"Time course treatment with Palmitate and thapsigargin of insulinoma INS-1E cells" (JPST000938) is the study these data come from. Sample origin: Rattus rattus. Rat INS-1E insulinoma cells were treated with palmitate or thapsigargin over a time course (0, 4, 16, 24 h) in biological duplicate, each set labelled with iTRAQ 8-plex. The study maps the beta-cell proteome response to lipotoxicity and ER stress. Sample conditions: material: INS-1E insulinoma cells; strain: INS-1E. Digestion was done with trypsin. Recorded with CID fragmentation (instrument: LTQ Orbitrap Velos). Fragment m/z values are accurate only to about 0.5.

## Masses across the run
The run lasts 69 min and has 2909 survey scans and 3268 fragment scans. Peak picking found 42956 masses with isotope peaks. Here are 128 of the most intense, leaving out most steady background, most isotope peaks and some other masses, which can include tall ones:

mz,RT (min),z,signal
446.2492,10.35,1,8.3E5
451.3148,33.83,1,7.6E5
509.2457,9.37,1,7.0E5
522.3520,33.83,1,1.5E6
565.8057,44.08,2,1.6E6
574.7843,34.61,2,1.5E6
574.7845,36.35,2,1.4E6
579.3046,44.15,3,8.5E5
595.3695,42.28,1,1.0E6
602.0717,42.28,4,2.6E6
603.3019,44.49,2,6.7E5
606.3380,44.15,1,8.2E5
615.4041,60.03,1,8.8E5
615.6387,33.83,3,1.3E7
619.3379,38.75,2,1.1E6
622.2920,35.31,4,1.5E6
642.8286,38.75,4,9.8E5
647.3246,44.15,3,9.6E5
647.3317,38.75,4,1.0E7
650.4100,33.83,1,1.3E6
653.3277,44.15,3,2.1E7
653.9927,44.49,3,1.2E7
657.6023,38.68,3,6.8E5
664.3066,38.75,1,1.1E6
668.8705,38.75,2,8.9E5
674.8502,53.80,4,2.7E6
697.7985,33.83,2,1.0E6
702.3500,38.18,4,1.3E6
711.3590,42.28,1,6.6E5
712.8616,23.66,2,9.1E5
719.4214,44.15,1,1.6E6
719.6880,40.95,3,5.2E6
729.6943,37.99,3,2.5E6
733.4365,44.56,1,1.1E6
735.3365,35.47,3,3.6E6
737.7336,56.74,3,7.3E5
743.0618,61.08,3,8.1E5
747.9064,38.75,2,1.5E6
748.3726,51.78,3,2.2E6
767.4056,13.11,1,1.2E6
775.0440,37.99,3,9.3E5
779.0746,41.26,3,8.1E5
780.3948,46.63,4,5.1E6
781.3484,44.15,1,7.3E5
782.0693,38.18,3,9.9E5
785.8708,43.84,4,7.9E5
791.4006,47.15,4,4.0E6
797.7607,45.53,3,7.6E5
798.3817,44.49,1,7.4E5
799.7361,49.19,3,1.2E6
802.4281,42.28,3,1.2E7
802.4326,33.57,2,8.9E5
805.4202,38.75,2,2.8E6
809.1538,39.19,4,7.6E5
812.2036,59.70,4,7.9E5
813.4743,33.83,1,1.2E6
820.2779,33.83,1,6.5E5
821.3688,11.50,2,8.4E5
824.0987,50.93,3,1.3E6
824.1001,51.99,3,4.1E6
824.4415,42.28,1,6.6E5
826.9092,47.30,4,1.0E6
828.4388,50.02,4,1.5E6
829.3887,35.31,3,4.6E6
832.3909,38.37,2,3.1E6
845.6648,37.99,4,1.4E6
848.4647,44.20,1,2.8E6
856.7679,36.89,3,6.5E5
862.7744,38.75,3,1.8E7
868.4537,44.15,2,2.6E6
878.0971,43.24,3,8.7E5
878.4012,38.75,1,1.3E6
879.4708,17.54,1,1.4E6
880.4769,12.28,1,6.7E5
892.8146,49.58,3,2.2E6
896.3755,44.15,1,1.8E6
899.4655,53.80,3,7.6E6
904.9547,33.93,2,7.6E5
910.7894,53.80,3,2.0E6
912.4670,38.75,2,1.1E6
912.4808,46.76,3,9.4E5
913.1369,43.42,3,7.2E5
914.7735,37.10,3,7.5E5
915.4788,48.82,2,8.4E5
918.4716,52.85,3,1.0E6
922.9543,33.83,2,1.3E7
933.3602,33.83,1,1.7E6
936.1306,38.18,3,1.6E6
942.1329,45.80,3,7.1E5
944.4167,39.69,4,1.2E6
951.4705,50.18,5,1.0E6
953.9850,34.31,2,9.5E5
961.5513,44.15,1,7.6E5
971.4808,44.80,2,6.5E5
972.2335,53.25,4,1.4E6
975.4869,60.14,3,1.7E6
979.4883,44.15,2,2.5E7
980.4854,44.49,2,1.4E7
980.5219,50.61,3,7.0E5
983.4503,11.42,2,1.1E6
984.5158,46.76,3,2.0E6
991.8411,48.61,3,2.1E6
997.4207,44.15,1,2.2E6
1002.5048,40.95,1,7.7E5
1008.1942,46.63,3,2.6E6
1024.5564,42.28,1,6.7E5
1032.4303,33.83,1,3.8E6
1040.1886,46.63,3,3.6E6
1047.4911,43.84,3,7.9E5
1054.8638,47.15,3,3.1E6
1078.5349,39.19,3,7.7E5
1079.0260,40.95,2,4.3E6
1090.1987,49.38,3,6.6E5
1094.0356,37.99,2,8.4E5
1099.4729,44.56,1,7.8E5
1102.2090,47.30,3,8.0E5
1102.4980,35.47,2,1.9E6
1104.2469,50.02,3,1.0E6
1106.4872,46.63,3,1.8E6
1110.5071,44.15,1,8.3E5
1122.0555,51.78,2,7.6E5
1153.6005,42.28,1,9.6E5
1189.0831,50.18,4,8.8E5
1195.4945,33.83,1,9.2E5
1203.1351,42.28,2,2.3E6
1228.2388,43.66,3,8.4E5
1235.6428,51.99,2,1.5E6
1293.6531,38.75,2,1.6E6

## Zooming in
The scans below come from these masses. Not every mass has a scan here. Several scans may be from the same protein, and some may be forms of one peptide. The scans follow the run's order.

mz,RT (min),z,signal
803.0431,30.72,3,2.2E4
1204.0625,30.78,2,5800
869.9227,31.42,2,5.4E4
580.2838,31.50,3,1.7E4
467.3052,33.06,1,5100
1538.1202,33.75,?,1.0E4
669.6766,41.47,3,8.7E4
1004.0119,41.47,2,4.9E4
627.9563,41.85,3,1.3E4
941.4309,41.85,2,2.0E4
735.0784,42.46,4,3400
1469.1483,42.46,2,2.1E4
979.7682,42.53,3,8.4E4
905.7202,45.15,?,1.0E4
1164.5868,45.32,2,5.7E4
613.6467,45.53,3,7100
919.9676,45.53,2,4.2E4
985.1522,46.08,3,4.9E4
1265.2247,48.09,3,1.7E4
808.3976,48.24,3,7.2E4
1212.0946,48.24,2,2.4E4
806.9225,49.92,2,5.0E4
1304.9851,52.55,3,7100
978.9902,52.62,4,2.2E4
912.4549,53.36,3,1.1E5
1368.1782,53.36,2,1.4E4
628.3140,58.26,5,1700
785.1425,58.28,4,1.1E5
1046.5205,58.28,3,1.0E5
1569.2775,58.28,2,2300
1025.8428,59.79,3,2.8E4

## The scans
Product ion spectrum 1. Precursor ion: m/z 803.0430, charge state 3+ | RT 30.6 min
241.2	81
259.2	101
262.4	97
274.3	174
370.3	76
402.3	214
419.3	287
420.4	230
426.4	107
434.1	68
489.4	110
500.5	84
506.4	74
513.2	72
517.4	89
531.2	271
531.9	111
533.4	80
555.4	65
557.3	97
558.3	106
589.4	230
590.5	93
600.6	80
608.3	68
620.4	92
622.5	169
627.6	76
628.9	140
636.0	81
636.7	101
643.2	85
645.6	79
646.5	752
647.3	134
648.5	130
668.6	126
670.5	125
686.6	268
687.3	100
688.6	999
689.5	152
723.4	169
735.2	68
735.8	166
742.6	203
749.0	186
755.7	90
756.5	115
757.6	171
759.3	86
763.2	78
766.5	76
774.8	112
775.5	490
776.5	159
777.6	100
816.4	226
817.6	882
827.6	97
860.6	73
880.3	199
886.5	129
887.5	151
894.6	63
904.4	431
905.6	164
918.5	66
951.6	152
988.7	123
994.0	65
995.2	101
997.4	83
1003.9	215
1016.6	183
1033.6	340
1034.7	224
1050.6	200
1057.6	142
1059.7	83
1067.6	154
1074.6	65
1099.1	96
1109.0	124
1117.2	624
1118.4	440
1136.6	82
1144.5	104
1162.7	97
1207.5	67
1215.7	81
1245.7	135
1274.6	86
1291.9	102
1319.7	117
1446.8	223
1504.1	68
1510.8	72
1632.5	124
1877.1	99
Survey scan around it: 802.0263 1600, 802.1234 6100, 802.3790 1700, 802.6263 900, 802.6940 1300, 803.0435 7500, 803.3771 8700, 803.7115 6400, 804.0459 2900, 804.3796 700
Explained peaks:
- y2, 274.3
- y3, 402.3
- b1, 419.3
- y4-H2O, 513.2
- y8++, 517.4
- b3, 589.4
- b3 13C, 590.5
- y5, 646.5
- y5 13C, 647.3
- b4-H2O, 670.5
- b4, 688.6
- b4 13C, 689.5
- y6, 775.5
- y6 13C, 776.5
- b5, 817.6
- y14++, 860.6
- y7-H2O, 886.5
- y7-NH3, 887.5
- y7, 904.4
- b7, 988.7
- y17++, 995.2
- b15++, 1003.9
- y8, 1033.6
- y8 13C, 1034.7
- b16++, 1067.6
- b17++, 1117.2
- y9, 1162.7
- b9, 1245.7
- b14, 1877.1
Suggested sequence: [iTRAQ8plex]-NGLVEGNEQEEEEDEQVR [0.99]

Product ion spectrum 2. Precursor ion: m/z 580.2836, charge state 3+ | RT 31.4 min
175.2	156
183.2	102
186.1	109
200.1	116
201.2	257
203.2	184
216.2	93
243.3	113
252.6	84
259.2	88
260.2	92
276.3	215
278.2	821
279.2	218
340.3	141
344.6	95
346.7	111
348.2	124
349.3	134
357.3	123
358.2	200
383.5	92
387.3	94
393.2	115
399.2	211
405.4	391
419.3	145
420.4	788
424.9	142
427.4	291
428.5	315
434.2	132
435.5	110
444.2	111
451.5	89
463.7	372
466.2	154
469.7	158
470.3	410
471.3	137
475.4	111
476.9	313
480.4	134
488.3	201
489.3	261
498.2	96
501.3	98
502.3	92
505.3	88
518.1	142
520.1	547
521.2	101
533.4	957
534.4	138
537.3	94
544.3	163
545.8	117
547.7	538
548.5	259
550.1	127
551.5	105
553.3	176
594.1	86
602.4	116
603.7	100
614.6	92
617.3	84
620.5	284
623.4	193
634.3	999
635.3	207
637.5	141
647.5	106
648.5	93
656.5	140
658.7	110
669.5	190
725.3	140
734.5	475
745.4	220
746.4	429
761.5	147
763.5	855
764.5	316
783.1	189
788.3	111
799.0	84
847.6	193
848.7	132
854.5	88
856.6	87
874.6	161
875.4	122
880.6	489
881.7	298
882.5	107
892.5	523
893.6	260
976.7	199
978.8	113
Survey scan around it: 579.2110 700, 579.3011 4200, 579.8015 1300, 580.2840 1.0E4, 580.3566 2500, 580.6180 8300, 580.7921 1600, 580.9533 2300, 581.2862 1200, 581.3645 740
Explained peaks:
- y1, 175.2
- y2, 276.3
- y3-H2O, 387.3
- y3, 405.4
- b1, 420.4
- b2, 533.4
- b2 13C, 534.4
- b3-H2O, 602.4
- b3, 620.5
- y5, 634.3
- y5 13C, 635.3
- b4, 734.5
- y6, 763.5
- y6 13C, 764.5
- b11++, 783.1
- b5, 847.6
- b5 13C, 848.7
- y7, 892.5
- y7 13C, 893.6
- b6, 976.7
Suggested sequence: [iTRAQ8plex]-DISNLEENDETR [0.99]

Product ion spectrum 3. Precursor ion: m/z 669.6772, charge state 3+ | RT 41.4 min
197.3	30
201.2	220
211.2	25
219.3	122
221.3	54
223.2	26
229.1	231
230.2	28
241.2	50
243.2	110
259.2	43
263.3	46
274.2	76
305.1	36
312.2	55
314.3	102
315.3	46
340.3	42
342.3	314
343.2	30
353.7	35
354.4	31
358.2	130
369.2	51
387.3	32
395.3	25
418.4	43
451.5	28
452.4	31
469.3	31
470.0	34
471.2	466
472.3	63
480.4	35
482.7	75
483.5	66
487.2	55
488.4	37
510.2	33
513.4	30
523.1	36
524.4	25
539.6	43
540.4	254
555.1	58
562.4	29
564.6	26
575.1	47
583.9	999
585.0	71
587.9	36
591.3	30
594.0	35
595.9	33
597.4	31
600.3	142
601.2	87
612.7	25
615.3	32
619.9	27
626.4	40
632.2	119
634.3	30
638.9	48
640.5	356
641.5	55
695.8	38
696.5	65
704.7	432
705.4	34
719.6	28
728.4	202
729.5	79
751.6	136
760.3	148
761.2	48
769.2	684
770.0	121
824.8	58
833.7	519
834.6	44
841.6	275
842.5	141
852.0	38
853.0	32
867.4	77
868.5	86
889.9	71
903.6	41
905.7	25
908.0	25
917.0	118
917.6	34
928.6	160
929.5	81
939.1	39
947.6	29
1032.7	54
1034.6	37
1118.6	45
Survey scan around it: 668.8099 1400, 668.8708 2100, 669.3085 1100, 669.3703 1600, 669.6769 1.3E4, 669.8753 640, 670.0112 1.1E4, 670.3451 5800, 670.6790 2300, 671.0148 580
Explained peaks:
- a2, 201.2
- b2, 229.1
- y2, 274.2
- a3, 314.3
- b3, 342.3
- b4, 471.2
- b4 13C, 472.3
- y6++, 540.4
- y7++, 583.9
- b5, 600.3
- y13+++ or y8-NH3++, 632.2
- y8++, 640.5
- y9++, 704.7
- b6, 728.4
- b6 13C, 729.5
- y10-H2O++, 760.3
- y10++, 769.2
- y11++, 833.7
- b7, 841.6
- b7 13C, 842.5
- b13++, 917.0
- b8, 928.6
- b8 13C, 929.5
Suggested sequence: [Acetyl]-ADLEEQLSDEEK[iTRAQ8plex]VR [0.99]

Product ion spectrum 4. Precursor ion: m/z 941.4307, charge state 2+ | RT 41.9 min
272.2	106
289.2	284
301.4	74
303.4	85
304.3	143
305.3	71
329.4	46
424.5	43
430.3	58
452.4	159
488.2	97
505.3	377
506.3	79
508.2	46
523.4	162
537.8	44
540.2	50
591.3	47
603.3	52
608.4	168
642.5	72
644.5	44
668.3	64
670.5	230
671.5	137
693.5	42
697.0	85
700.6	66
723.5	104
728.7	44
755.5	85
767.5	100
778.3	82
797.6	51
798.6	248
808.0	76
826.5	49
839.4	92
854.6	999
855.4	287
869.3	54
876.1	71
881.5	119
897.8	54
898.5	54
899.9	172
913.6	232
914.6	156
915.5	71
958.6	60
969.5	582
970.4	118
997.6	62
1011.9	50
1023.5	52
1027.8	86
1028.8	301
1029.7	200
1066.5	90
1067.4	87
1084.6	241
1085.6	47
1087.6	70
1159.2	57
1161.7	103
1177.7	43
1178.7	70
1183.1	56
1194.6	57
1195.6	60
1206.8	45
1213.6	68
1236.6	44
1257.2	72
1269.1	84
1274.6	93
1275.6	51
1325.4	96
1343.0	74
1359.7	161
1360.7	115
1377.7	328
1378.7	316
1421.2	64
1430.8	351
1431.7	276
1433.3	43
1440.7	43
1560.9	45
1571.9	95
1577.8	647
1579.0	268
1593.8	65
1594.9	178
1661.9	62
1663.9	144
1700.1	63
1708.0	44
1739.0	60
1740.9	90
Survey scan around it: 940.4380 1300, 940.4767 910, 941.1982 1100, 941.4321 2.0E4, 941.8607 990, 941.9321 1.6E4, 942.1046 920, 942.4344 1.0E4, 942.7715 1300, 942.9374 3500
Explained peaks:
- y2-NH3, 272.2
- y2, 289.2
- a1, 424.5
- b1, 452.4
- y4, 505.3
- y4 13C, 506.3
- b2, 523.4
- y5-NH3, 603.3
- a3, 642.5
- b3, 670.5
- y6, 767.5
- b4, 798.6
- y7, 854.6
- y7 13C, 855.4
- b5, 913.6
- b5 13C, 914.6
- y8, 969.5
- y8 13C, 970.4
- b6, 1028.8
- b6 13C, 1029.7
- y9-H2O, 1066.5
- y9, 1084.6
- y9 13C, 1085.6
- a7, 1087.6
- y10-H2O, 1194.6
- y10-NH3, 1195.6
- y11 or b9-H2O, 1359.7
- b9, 1377.7
- b9 13C, 1378.7
- y12, 1430.8
- y12 13C, 1431.7
- b11, 1593.8
- b12, 1708.0
Suggested sequence: [iTRAQ8plex]-FAFQDDSFDSENR [0.99]

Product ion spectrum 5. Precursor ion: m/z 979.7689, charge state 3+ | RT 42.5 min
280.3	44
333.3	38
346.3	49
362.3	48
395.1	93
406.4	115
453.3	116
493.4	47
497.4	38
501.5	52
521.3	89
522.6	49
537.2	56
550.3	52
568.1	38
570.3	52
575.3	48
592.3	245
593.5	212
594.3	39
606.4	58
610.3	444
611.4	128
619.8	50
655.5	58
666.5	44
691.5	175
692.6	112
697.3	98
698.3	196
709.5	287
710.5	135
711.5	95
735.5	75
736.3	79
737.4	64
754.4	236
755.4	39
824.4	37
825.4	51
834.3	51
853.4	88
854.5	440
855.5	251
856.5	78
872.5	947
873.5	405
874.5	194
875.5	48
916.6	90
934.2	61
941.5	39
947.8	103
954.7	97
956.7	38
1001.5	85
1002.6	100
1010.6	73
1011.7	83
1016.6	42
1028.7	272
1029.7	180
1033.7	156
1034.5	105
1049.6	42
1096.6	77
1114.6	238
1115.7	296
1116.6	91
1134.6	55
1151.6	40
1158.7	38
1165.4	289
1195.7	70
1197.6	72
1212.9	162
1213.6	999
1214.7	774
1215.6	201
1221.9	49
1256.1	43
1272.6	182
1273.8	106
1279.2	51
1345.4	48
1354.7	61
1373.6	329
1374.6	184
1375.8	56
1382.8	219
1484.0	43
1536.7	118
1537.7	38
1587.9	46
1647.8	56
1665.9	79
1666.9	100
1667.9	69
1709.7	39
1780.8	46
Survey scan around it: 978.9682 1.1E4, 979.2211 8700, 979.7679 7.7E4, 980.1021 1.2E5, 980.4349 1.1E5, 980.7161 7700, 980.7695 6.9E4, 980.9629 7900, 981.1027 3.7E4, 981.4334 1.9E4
Explained peaks:
- y3, 395.1
- b1, 406.4
- a2, 493.4
- b2, 521.3
- y5-H2O, 592.3
- y5, 610.3
- y5 13C, 611.4
- y6-H2O, 691.5
- y6, 709.5
- y6 13C, 710.5
- b11-H2O++, 824.4
- b5, 854.5
- b5 13C, 855.5
- y7, 872.5
- y7 13C, 873.5
- b6, 1001.5
- y9-H2O, 1010.6
- y9, 1028.7
- y9 13C, 1029.7
- b15++ or y17-H2O++, 1033.7
- b7-H2O, 1096.6
- b7, 1114.6
- b8-H2O, 1195.7
- b8, 1213.6
- b8 13C, 1214.7
- b9, 1373.6
- b9 13C, 1374.6
- b10, 1536.7
- b10 13C, 1537.7
- b11-H2O, 1647.8
- b11, 1665.9
- b11 13C, 1666.9
- b12, 1780.8
Suggested sequence: [iTRAQ8plex]-TDGM[Oxidation]EM[Oxidation]LVC[Carbamidomethyl]YEDEGVYVNTYGR [0.99]

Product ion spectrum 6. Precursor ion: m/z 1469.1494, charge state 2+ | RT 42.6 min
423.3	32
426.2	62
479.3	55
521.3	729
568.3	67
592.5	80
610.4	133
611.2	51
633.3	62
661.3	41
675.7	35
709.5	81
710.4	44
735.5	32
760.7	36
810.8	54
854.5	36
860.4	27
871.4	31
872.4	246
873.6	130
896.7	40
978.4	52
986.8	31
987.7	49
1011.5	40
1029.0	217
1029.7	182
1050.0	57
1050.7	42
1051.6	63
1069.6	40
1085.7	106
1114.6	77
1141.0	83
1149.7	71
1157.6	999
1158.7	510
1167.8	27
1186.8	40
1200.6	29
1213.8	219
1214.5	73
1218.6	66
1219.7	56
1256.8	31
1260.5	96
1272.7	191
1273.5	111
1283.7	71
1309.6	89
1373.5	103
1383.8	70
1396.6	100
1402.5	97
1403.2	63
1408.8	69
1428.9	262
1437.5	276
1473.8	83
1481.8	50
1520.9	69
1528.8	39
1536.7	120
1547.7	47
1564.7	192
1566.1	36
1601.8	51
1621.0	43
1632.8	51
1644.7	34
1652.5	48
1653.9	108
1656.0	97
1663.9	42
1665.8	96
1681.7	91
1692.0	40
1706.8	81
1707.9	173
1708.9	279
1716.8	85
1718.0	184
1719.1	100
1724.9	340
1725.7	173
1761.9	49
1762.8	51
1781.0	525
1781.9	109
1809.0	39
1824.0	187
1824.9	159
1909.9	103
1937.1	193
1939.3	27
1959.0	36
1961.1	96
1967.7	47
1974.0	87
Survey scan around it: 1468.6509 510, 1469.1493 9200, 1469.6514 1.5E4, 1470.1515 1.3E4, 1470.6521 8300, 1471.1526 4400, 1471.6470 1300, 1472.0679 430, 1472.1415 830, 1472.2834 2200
The same neutral mass as scan 5, in a different charge state and at about the same time. Recurring here: scan 5's b8, b9, b10, b11, b12, y5, y6 and y7.
Explained peaks:
- y4-NH3, 479.3
- b2, 521.3
- y5-H2O, 592.5
- y5, 610.4
- y6, 709.5
- y6 13C, 710.4
- y7, 872.4
- y7 13C, 873.6
- y9-NH3, 1011.5
- b7, 1114.6
- y10, 1157.6
- y10 13C, 1158.7
- b8, 1213.8
- y11, 1272.7
- b9, 1373.5
- y12-H2O, 1383.8
- b10, 1536.7
- y13-NH3, 1547.7
- y13, 1564.7
- b11, 1665.8
- y14-H2O, 1706.8
- y14-NH3, 1707.9
- y14, 1724.9
- y14 13C, 1725.7
- b12, 1781.0
- b12 13C, 1781.9
- y15, 1824.0
- y15 13C, 1824.9
- b13, 1909.9
- y16, 1937.1
Suggested sequence: [iTRAQ8plex]-TDGM[Oxidation]EM[Oxidation]LVC[Carbamidomethyl]YEDEGVYVNTYGR [0.99]

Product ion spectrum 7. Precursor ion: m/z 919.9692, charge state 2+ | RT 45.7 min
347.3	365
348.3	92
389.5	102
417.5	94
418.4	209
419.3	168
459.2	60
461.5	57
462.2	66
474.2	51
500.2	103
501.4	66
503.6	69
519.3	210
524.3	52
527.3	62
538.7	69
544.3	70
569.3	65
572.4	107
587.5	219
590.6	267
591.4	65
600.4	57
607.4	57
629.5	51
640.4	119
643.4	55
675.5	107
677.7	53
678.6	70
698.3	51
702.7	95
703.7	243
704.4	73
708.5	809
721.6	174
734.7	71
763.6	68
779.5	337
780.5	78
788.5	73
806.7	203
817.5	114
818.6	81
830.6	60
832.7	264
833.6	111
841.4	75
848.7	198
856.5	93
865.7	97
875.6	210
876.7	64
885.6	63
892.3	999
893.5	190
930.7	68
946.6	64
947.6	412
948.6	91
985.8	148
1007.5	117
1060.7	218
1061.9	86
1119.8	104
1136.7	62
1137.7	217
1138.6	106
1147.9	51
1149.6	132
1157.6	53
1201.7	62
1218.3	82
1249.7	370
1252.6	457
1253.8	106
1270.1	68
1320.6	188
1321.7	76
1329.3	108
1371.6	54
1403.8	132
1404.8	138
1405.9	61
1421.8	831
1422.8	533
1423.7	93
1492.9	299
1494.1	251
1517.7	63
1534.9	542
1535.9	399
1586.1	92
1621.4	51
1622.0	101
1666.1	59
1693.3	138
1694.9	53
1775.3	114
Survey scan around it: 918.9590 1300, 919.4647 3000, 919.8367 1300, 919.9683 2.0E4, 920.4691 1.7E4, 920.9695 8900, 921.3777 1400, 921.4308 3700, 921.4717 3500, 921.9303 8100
Explained peaks:
- y3, 347.3
- b1, 418.4
- y4, 462.2
- b2, 519.3
- b3-H2O, 572.4
- b3, 590.6
- y6-NH3 or a4, 675.5
- b4, 703.7
- y7, 779.5
- y7 13C, 780.5
- b5, 832.7
- b5 13C, 833.6
- y8-NH3, 875.6
- y8-NH3 13C, 876.7
- y8, 892.3
- y8 13C, 893.5
- b6, 947.6
- b6 13C, 948.6
- y9, 1007.5
- b7, 1060.7
- a8 or y10-NH3, 1119.8
- y10, 1136.7
- b8, 1147.9
- y11, 1249.7
- y12, 1320.6
- y12 13C, 1321.7
- y13-H2O, 1403.8
- y13-NH3, 1404.8
- y13-NH3 13C, 1405.9
- y13, 1421.8
- y13 13C, 1422.8
- b11, 1492.9
- b11 13C, 1494.1
Suggested sequence: [iTRAQ8plex]-ITALEDISTEDGDR [0.99]

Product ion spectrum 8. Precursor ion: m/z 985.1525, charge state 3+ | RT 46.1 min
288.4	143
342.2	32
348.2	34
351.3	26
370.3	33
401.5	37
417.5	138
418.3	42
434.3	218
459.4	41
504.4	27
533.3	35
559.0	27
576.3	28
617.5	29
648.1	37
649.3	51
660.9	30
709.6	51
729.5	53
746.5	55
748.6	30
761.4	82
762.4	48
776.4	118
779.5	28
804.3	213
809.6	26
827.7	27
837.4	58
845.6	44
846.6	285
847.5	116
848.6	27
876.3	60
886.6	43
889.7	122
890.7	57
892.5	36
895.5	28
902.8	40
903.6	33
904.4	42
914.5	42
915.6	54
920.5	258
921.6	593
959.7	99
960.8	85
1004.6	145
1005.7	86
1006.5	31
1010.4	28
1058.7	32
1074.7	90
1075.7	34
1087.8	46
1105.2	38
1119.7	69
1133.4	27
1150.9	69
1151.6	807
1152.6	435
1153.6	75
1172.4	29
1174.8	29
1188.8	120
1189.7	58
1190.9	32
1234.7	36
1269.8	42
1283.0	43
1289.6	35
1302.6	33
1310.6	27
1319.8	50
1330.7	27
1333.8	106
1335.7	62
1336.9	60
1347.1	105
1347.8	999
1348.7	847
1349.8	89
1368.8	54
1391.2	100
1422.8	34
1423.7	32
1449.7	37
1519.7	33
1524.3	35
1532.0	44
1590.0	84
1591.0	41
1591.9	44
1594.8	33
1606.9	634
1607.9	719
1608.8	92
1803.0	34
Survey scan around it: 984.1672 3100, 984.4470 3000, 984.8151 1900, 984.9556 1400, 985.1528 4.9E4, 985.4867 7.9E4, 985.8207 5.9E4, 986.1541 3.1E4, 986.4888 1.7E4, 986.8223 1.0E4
Explained peaks:
- y2, 288.4
- y3, 417.5
- y3 13C, 418.3
- b1, 434.3
- y5, 617.5
- b5, 776.4
- y14++, 804.3
- y7, 846.6
- y7 13C, 847.5
- b6, 889.7
- b6 13C, 890.7
- y8, 959.7
- b7, 1004.6
- b7 13C, 1005.7
- y9, 1074.7
- y9 13C, 1075.7
- b18++, 1105.2
- b8, 1151.6
- b8 13C, 1152.6
- y10 or y21++, 1188.8
- a10, 1319.8
- b22++, 1333.8
- y11, 1335.7
- y11 13C, 1336.9
- b10, 1347.8
- b10 13C, 1348.7
- y12, 1422.8
- y12 13C, 1423.7
- b12, 1532.0
- y14-NH3, 1590.0
- y14-NH3 13C, 1591.0
- y14, 1606.9
- y14 13C, 1607.9
- y16, 1803.0
Suggested sequence: [iTRAQ8plex]-ESGPTLDM[Oxidation]PVPSSFNDITQEAELR [0.99]

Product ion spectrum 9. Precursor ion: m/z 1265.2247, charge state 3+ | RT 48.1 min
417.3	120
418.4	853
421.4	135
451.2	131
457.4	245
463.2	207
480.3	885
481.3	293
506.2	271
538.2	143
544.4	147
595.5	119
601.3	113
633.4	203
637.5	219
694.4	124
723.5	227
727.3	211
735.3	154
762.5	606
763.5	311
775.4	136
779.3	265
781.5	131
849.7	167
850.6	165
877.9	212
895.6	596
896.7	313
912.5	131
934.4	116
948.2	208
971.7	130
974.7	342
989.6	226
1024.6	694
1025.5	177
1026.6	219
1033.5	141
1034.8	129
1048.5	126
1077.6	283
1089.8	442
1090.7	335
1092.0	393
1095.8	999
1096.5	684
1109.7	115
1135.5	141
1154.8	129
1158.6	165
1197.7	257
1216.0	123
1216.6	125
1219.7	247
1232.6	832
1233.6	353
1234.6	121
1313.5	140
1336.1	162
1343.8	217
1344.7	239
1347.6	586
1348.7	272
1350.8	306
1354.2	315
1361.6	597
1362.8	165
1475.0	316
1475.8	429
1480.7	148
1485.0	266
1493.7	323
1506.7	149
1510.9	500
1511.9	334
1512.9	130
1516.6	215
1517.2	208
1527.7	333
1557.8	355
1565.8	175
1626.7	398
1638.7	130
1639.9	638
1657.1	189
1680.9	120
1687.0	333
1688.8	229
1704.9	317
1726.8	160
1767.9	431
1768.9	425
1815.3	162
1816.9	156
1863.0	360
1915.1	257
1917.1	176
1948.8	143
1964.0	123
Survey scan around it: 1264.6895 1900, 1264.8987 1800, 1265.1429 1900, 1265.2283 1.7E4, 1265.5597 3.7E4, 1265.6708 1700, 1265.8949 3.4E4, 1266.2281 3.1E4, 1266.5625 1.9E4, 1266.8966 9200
Explained peaks:
- b1, 418.4
- y4, 480.3
- y4 13C, 481.3
- b3-H2O, 544.4
- y5, 595.5
- b4, 633.4
- y6, 723.5
- b5, 762.5
- b5 13C, 763.5
- y8, 895.6
- y8 13C, 896.7
- b7, 974.7
- y9, 1024.6
- y9 13C, 1025.5
- y10-H2O, 1077.6
- b8, 1089.8
- b8 13C, 1090.7
- y10, 1095.8
- y11, 1232.6
- y11 13C, 1233.6
- y12-H2O, 1343.8
- b10, 1347.6
- b10 13C, 1348.7
- y12, 1361.6
- y12 13C, 1362.8
- y13, 1475.0
- b11, 1510.9
- b11 13C, 1511.9
- b12, 1638.7
- y29++, 1688.8
- b13, 1767.9
- b13 13C, 1768.9
- b14, 1915.1
Suggested sequence: [iTRAQ8plex]-LSGAEPDDEEYQEFEEM[Oxidation]LEHAETAQDFASR [0.99]

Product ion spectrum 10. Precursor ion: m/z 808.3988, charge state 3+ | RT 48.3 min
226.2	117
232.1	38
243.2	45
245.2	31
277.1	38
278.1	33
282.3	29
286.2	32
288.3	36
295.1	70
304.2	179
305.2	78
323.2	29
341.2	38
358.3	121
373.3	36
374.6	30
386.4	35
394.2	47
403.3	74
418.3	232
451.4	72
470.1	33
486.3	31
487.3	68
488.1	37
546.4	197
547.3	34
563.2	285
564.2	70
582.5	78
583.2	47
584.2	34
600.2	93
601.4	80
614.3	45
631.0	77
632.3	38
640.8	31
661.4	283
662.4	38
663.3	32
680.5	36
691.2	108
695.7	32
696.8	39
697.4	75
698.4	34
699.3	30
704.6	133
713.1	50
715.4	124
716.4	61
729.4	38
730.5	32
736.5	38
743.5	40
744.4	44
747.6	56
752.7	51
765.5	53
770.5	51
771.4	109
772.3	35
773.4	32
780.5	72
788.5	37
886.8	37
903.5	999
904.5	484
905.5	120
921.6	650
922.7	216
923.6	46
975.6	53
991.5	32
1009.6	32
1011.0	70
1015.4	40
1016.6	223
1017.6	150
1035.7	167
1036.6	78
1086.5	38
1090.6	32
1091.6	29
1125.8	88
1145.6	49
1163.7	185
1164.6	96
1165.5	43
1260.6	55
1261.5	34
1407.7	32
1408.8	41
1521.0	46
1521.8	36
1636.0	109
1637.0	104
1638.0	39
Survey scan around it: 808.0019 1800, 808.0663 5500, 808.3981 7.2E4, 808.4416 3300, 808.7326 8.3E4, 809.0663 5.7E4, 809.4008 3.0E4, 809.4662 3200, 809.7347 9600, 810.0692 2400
Explained peaks:
- y2-H2O, 286.2
- y2, 304.2
- y3, 403.3
- b1, 418.3
- b2, 546.4
- b2 13C, 547.3
- y4, 563.2
- y4 13C, 564.2
- b3, 661.4
- b3 13C, 662.4
- y5, 691.2
- b9++, 704.6
- y6-H2O, 770.5
- y6-NH3, 771.4
- y6-NH3 13C, 772.3
- a4, 780.5
- y6, 788.5
- y7, 903.5
- y7 13C, 904.5
- b5, 921.6
- b5 13C, 922.7
- b14++, 1011.0
- y8, 1016.6
- y8 13C, 1017.6
- b6, 1035.7
- b6 13C, 1036.6
- y9, 1145.6
- b7, 1163.7
- b7 13C, 1164.6
- y10, 1260.6
- y10 13C, 1261.5
- b9, 1407.7
- b10, 1521.0
- b10 13C, 1521.8
- b11, 1636.0
- b11 13C, 1637.0
Suggested sequence: [iTRAQ8plex]-IQDFLNQDELDPQC[Carbamidomethyl]VER [0.99]

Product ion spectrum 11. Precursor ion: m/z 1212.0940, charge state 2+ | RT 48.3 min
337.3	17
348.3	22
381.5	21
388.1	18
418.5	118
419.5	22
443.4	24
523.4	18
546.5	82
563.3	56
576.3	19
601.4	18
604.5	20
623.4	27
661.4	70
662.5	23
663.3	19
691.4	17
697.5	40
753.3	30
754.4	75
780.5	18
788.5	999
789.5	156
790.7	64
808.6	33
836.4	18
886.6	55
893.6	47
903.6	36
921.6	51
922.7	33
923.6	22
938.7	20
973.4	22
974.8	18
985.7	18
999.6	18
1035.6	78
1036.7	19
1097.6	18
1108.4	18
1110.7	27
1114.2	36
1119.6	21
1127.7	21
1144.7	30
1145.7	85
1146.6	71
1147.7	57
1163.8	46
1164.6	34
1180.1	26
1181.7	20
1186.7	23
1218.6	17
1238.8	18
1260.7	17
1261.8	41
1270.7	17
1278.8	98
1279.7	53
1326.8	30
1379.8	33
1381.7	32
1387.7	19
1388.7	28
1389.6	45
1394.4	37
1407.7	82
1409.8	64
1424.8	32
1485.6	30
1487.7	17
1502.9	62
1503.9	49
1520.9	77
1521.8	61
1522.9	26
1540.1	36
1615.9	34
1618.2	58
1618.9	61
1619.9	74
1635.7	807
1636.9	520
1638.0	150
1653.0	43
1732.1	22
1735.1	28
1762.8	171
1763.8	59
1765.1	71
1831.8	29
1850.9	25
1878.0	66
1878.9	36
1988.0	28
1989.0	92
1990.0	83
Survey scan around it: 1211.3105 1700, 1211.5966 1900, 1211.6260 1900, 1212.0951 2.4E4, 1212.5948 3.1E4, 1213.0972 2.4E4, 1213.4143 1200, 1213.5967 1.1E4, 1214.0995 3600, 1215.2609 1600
The same neutral mass as scan 10, in a different charge state and at about the same time. Recurring here: scan 10's b6, b7, b9, b10, b11, y4, y5 and y6.
Explained peaks:
- b1, 418.5
- b1 13C, 419.5
- b2, 546.5
- y4, 563.3
- b3, 661.4
- b3 13C, 662.5
- y5, 691.4
- y6, 788.5
- y6 13C, 789.5
- y7-NH3, 886.6
- a5, 893.6
- b5, 921.6
- b5 13C, 922.7
- b6, 1035.6
- b6 13C, 1036.7
- y9-H2O, 1127.7
- y9 or b7-H2O, 1145.7
- b7, 1163.8
- b8-NH3, 1261.8
- b8, 1278.8
- b8 13C, 1279.7
- y11, 1388.7
- b9, 1407.7
- b10, 1520.9
- b10 13C, 1521.8
- y13, 1615.9
- b11-NH3, 1618.9
- b11-NH3 13C, 1619.9
- b11, 1635.7
- b11 13C, 1636.9
- y14, 1762.8
- y14 13C, 1763.8
- y15, 1878.0
- y15 13C, 1878.9
- y16-H2O, 1988.0
- y16-NH3, 1989.0
- y16-NH3 13C, 1990.0
Suggested sequence: [iTRAQ8plex]-IQDFLNQDELDPQC[Carbamidomethyl]VER [0.99]

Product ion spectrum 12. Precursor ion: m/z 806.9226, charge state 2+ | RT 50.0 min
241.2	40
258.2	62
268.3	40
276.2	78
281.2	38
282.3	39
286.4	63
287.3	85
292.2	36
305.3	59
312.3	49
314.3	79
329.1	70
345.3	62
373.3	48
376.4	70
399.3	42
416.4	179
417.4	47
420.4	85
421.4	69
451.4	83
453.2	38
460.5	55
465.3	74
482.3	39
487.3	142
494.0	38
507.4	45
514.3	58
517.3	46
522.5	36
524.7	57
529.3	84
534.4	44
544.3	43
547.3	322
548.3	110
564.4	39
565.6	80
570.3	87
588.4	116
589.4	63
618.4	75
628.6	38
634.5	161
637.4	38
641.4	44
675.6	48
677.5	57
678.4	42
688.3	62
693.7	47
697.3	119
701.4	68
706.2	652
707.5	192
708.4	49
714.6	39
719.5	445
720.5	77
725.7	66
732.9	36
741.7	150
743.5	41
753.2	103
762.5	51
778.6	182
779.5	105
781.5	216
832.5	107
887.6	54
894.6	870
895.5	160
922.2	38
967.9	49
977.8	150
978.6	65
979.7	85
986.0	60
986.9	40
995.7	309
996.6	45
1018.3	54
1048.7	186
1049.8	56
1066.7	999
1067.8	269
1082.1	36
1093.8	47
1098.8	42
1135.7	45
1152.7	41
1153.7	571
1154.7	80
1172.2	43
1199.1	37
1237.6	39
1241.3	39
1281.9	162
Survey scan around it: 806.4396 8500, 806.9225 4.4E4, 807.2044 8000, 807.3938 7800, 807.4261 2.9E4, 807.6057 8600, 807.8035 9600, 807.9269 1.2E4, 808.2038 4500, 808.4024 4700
Explained peaks:
- y3-H2O, 314.3
- b1, 376.4
- y4, 460.5
- b2-H2O, 487.3
- y5-H2O, 529.3
- y5, 547.3
- y5 13C, 548.3
- y6, 618.4
- b3, 634.5
- y7-H2O, 701.4
- y7, 719.5
- y7 13C, 720.5
- b4, 781.5
- y8, 832.5
- b5, 894.6
- b5 13C, 895.5
- y9, 979.7
- b6, 995.7
- b6 13C, 996.6
- b7-H2O, 1048.7
- b7-H2O 13C, 1049.8
- b7, 1066.7
- b7 13C, 1067.8
- b8-H2O, 1135.7
- b8, 1153.7
- b8 13C, 1154.7
- y11, 1237.6
- b9, 1281.9
Suggested sequence: [iTRAQ8plex]-AEEFLTASQEAL [0.99]

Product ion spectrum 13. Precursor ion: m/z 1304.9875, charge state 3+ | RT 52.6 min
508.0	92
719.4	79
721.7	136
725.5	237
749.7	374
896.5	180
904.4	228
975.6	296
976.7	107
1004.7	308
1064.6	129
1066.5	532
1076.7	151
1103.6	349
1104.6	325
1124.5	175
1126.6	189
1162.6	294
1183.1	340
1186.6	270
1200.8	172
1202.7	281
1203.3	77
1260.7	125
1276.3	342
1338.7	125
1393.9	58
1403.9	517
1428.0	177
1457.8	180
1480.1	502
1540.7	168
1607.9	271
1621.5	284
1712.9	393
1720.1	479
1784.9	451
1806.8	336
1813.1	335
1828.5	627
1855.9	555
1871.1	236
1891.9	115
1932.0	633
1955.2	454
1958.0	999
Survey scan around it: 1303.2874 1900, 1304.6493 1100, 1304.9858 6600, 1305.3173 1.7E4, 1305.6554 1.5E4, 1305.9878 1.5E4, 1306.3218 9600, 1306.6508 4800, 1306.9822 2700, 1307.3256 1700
Explained peaks:
- y8, 904.4
- y9, 975.6
- y9 13C, 976.7
- b6, 1004.7
- y10, 1103.6
- b8, 1162.6
- y11, 1202.7
- y21-H2O++, 1203.3
- b10, 1403.9
- b25++, 1540.7
- b13, 1784.9
- b14, 1855.9
- b15, 1955.2
Suggested sequence: [iTRAQ8plex]-ESQIELSALQSM[Oxidation]M[Oxidation]AVQEEELQVQAADLESLTR [0.90]

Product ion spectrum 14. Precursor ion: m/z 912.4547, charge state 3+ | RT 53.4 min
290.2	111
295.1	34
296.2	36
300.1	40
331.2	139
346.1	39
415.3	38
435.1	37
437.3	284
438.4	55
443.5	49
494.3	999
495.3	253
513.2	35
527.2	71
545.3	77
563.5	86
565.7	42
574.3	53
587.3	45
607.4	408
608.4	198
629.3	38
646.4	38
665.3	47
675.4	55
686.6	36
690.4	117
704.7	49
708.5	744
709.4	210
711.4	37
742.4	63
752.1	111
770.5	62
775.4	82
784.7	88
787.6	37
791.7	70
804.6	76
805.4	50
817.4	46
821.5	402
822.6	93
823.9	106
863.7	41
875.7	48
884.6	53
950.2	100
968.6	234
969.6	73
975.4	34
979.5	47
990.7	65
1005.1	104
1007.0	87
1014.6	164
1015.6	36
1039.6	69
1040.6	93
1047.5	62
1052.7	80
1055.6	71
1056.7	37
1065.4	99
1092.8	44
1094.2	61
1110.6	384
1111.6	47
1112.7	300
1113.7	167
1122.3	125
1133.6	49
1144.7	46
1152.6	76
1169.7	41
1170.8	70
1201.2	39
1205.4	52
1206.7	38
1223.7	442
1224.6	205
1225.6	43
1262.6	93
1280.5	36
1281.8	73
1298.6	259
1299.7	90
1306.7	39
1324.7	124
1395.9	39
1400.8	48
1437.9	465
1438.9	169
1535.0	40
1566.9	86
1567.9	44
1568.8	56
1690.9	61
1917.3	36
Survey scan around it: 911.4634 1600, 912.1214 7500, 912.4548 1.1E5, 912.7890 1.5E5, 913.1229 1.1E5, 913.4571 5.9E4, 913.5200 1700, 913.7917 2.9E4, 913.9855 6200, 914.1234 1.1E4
Explained peaks:
- y2, 290.2
- y3, 437.3
- y3 13C, 438.4
- y4, 494.3
- y4 13C, 495.3
- y5, 607.4
- y5 13C, 608.4
- b3, 665.3
- y6-H2O, 690.4
- y6, 708.5
- y6 13C, 709.4
- y7, 821.5
- y7 13C, 822.6
- b14++, 884.6
- y8, 968.6
- b16++, 1014.6
- b7, 1039.6
- y9, 1055.6
- y9 13C, 1056.7
- b17++, 1065.4
- b8, 1110.6
- b8 13C, 1111.6
- b18-H2O++, 1112.7
- y10-NH3, 1152.6
- y10, 1169.7
- b9-NH3, 1206.7
- b9 or b20++, 1223.7
- y11, 1298.6
- y11 13C, 1299.7
- b10-H2O, 1306.7
- b10, 1324.7
- b11, 1437.9
- b11 13C, 1438.9
- b12, 1566.9
- b12 13C, 1567.9
Suggested sequence: [iTRAQ8plex]-NM[Oxidation]VDSGDAITIENSFLTLGFDR [0.99]

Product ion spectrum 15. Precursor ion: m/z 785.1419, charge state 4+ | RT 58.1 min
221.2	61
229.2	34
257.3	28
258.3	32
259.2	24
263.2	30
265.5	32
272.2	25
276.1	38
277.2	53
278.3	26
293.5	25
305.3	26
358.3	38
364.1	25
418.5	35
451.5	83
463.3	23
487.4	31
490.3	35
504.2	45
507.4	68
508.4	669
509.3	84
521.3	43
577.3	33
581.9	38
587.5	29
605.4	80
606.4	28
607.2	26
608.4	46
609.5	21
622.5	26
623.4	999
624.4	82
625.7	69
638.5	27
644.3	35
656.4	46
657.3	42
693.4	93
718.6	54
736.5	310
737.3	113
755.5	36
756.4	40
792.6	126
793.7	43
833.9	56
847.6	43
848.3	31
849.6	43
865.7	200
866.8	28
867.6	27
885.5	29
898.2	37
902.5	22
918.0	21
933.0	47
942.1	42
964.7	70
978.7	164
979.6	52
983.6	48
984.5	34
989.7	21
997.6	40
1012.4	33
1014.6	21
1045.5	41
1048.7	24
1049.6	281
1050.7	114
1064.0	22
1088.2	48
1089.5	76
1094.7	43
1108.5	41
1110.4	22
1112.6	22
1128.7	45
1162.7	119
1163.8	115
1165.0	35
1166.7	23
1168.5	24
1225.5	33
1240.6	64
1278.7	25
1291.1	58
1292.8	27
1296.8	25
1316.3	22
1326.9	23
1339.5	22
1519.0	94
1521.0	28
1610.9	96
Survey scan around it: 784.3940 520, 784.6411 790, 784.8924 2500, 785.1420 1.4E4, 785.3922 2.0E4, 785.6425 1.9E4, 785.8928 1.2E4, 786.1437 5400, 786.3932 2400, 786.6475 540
Explained peaks:
- b1, 418.5
- y1, 451.5
- y2, 508.4
- y2 13C, 509.3
- y3-H2O, 605.4
- y3-H2O 13C, 606.4
- y3, 623.4
- y3 13C, 624.4
- b3, 693.4
- y4, 736.5
- b4, 792.6
- b4 13C, 793.7
- y5-H2O, 847.6
- b5, 849.6
- y5, 865.7
- y5 13C, 866.8
- y6, 964.7
- b6, 978.7
- b6 13C, 979.6
- b7, 1049.6
- b7 13C, 1050.7
- b8, 1162.7
- b11, 1519.0
Suggested sequence: [iTRAQ8plex]-LC[Carbamidomethyl]DVGEAIQEVM[Oxidation]ESYEVEIDGK[iTRAQ8plex] [0.99]

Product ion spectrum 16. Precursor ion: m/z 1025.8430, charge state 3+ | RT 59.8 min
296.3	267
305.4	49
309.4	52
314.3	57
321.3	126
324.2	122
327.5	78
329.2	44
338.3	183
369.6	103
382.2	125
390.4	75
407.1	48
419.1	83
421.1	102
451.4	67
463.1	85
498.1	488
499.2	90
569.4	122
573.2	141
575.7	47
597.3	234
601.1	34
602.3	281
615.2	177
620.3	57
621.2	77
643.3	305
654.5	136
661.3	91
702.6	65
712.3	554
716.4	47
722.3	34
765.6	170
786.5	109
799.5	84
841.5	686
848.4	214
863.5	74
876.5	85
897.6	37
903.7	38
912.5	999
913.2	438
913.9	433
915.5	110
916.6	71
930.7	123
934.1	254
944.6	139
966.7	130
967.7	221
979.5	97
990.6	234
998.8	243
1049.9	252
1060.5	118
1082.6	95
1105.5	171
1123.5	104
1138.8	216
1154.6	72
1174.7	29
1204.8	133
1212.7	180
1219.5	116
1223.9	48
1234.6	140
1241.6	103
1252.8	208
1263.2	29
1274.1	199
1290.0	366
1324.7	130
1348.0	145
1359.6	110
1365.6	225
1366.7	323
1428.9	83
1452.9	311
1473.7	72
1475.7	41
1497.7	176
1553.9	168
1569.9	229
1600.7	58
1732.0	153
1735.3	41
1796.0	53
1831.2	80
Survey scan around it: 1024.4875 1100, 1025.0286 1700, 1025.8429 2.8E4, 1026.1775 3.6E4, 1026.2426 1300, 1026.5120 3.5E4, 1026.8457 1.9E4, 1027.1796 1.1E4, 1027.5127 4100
Explained peaks:
- y2-NH3, 321.3
- y2, 338.3
- a1, 390.4
- y3, 498.1
- y3 13C, 499.2
- y4, 597.3
- y5, 712.3
- b4, 765.6
- y6, 841.5
- y16-H2O++, 903.7
- y7, 912.5
- b15++, 934.1
- b18++, 1082.6
- b8, 1123.5
- y9, 1138.8
- b9-H2O, 1234.6
- b9, 1252.8
- b22++, 1290.0
- b11, 1452.9
- b14, 1796.0
Suggested sequence: [iTRAQ8plex]-LM[Oxidation]AESTGLELSDEVAALLAEDVC[Carbamidomethyl]YR [0.99]

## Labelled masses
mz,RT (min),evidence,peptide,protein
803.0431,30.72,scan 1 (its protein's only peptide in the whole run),[iTRAQ8plex]-NGLVEGNEQEEEEDEQVR,Naa30 (rests on one peptide)
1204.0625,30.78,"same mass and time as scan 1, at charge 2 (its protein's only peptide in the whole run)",[iTRAQ8plex]-NGLVEGNEQEEEEDEQVR,Naa30 (rests on one peptide)
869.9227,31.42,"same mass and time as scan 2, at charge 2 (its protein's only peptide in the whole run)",[iTRAQ8plex]-DISNLEENDETR,Slc6a17 (rests on one peptide)
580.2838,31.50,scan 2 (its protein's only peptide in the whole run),[iTRAQ8plex]-DISNLEENDETR,Slc6a17 (rests on one peptide)
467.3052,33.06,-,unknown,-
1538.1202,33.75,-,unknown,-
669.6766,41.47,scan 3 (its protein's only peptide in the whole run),[Acetyl]-ADLEEQLSDEEK[iTRAQ8plex]VR,Capza2 (rests on one peptide)
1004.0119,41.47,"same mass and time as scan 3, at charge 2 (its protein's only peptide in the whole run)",[Acetyl]-ADLEEQLSDEEK[iTRAQ8plex]VR,Capza2 (rests on one peptide)
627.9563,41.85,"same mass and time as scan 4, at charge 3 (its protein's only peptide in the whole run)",[iTRAQ8plex]-FAFQDDSFDSENR,Mitochondrial fission regulator (Q7TP73) (rests on one peptide)
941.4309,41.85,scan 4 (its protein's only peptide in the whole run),[iTRAQ8plex]-FAFQDDSFDSENR,Mitochondrial fission regulator (Q7TP73) (rests on one peptide)
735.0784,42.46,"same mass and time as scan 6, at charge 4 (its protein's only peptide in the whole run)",[iTRAQ8plex]-TDGM[Oxidation]EM[Oxidation]LVC[Carbamidomethyl]YEDEGVYVNTYGR,Tnik (rests on one peptide)
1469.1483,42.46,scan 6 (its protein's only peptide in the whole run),[iTRAQ8plex]-TDGM[Oxidation]EM[Oxidation]LVC[Carbamidomethyl]YEDEGVYVNTYGR,Tnik (rests on one peptide)
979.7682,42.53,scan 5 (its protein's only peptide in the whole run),[iTRAQ8plex]-TDGM[Oxidation]EM[Oxidation]LVC[Carbamidomethyl]YEDEGVYVNTYGR,Tnik (rests on one peptide)
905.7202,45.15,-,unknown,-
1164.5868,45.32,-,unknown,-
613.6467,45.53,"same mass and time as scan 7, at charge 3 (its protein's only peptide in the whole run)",[iTRAQ8plex]-ITALEDISTEDGDR,Zw10 (rests on one peptide)
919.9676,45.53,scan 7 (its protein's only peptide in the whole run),[iTRAQ8plex]-ITALEDISTEDGDR,Zw10 (rests on one peptide)
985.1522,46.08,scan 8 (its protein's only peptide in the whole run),[iTRAQ8plex]-ESGPTLDM[Oxidation]PVPSSFNDITQEAELR,Gusb (rests on one peptide)
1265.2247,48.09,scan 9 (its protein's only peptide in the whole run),[iTRAQ8plex]-LSGAEPDDEEYQEFEEM[Oxidation]LEHAETAQDFASR,Vmp1 (rests on one peptide)
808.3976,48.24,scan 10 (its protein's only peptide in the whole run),[iTRAQ8plex]-IQDFLNQDELDPQC[Carbamidomethyl]VER,Abcc3 (rests on one peptide)
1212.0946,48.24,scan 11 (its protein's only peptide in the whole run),[iTRAQ8plex]-IQDFLNQDELDPQC[Carbamidomethyl]VER,Abcc3 (rests on one peptide)
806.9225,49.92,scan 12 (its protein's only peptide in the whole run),[iTRAQ8plex]-AEEFLTASQEAL,Ppp2r5d (rests on one peptide)
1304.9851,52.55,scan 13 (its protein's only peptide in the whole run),[iTRAQ8plex]-ESQIELSALQSM[Oxidation]M[Oxidation]AVQEEELQVQAADLESLTR,Pde4dip (rests on one peptide)
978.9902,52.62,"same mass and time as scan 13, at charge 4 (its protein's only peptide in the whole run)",[iTRAQ8plex]-ESQIELSALQSM[Oxidation]M[Oxidation]AVQEEELQVQAADLESLTR,Pde4dip (rests on one peptide)
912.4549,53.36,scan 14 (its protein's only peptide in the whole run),[iTRAQ8plex]-NM[Oxidation]VDSGDAITIENSFLTLGFDR,Man2a1 (rests on one peptide)
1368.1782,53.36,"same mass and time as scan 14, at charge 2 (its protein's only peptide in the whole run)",[iTRAQ8plex]-NM[Oxidation]VDSGDAITIENSFLTLGFDR,Man2a1 (rests on one peptide)
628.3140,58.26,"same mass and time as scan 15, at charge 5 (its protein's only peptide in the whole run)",[iTRAQ8plex]-LC[Carbamidomethyl]DVGEAIQEVM[Oxidation]ESYEVEIDGK[iTRAQ8plex],Metap2 (rests on one peptide)
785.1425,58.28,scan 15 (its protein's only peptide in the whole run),[iTRAQ8plex]-LC[Carbamidomethyl]DVGEAIQEVM[Oxidation]ESYEVEIDGK[iTRAQ8plex],Metap2 (rests on one peptide)
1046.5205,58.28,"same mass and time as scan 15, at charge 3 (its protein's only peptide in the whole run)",[iTRAQ8plex]-LC[Carbamidomethyl]DVGEAIQEVM[Oxidation]ESYEVEIDGK[iTRAQ8plex],Metap2 (rests on one peptide)
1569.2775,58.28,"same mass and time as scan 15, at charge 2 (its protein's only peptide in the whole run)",[iTRAQ8plex]-LC[Carbamidomethyl]DVGEAIQEVM[Oxidation]ESYEVEIDGK[iTRAQ8plex],Metap2 (rests on one peptide)
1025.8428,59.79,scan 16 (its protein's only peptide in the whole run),[iTRAQ8plex]-LM[Oxidation]AESTGLELSDEVAALLAEDVC[Carbamidomethyl]YR,Taf6l (rests on one peptide)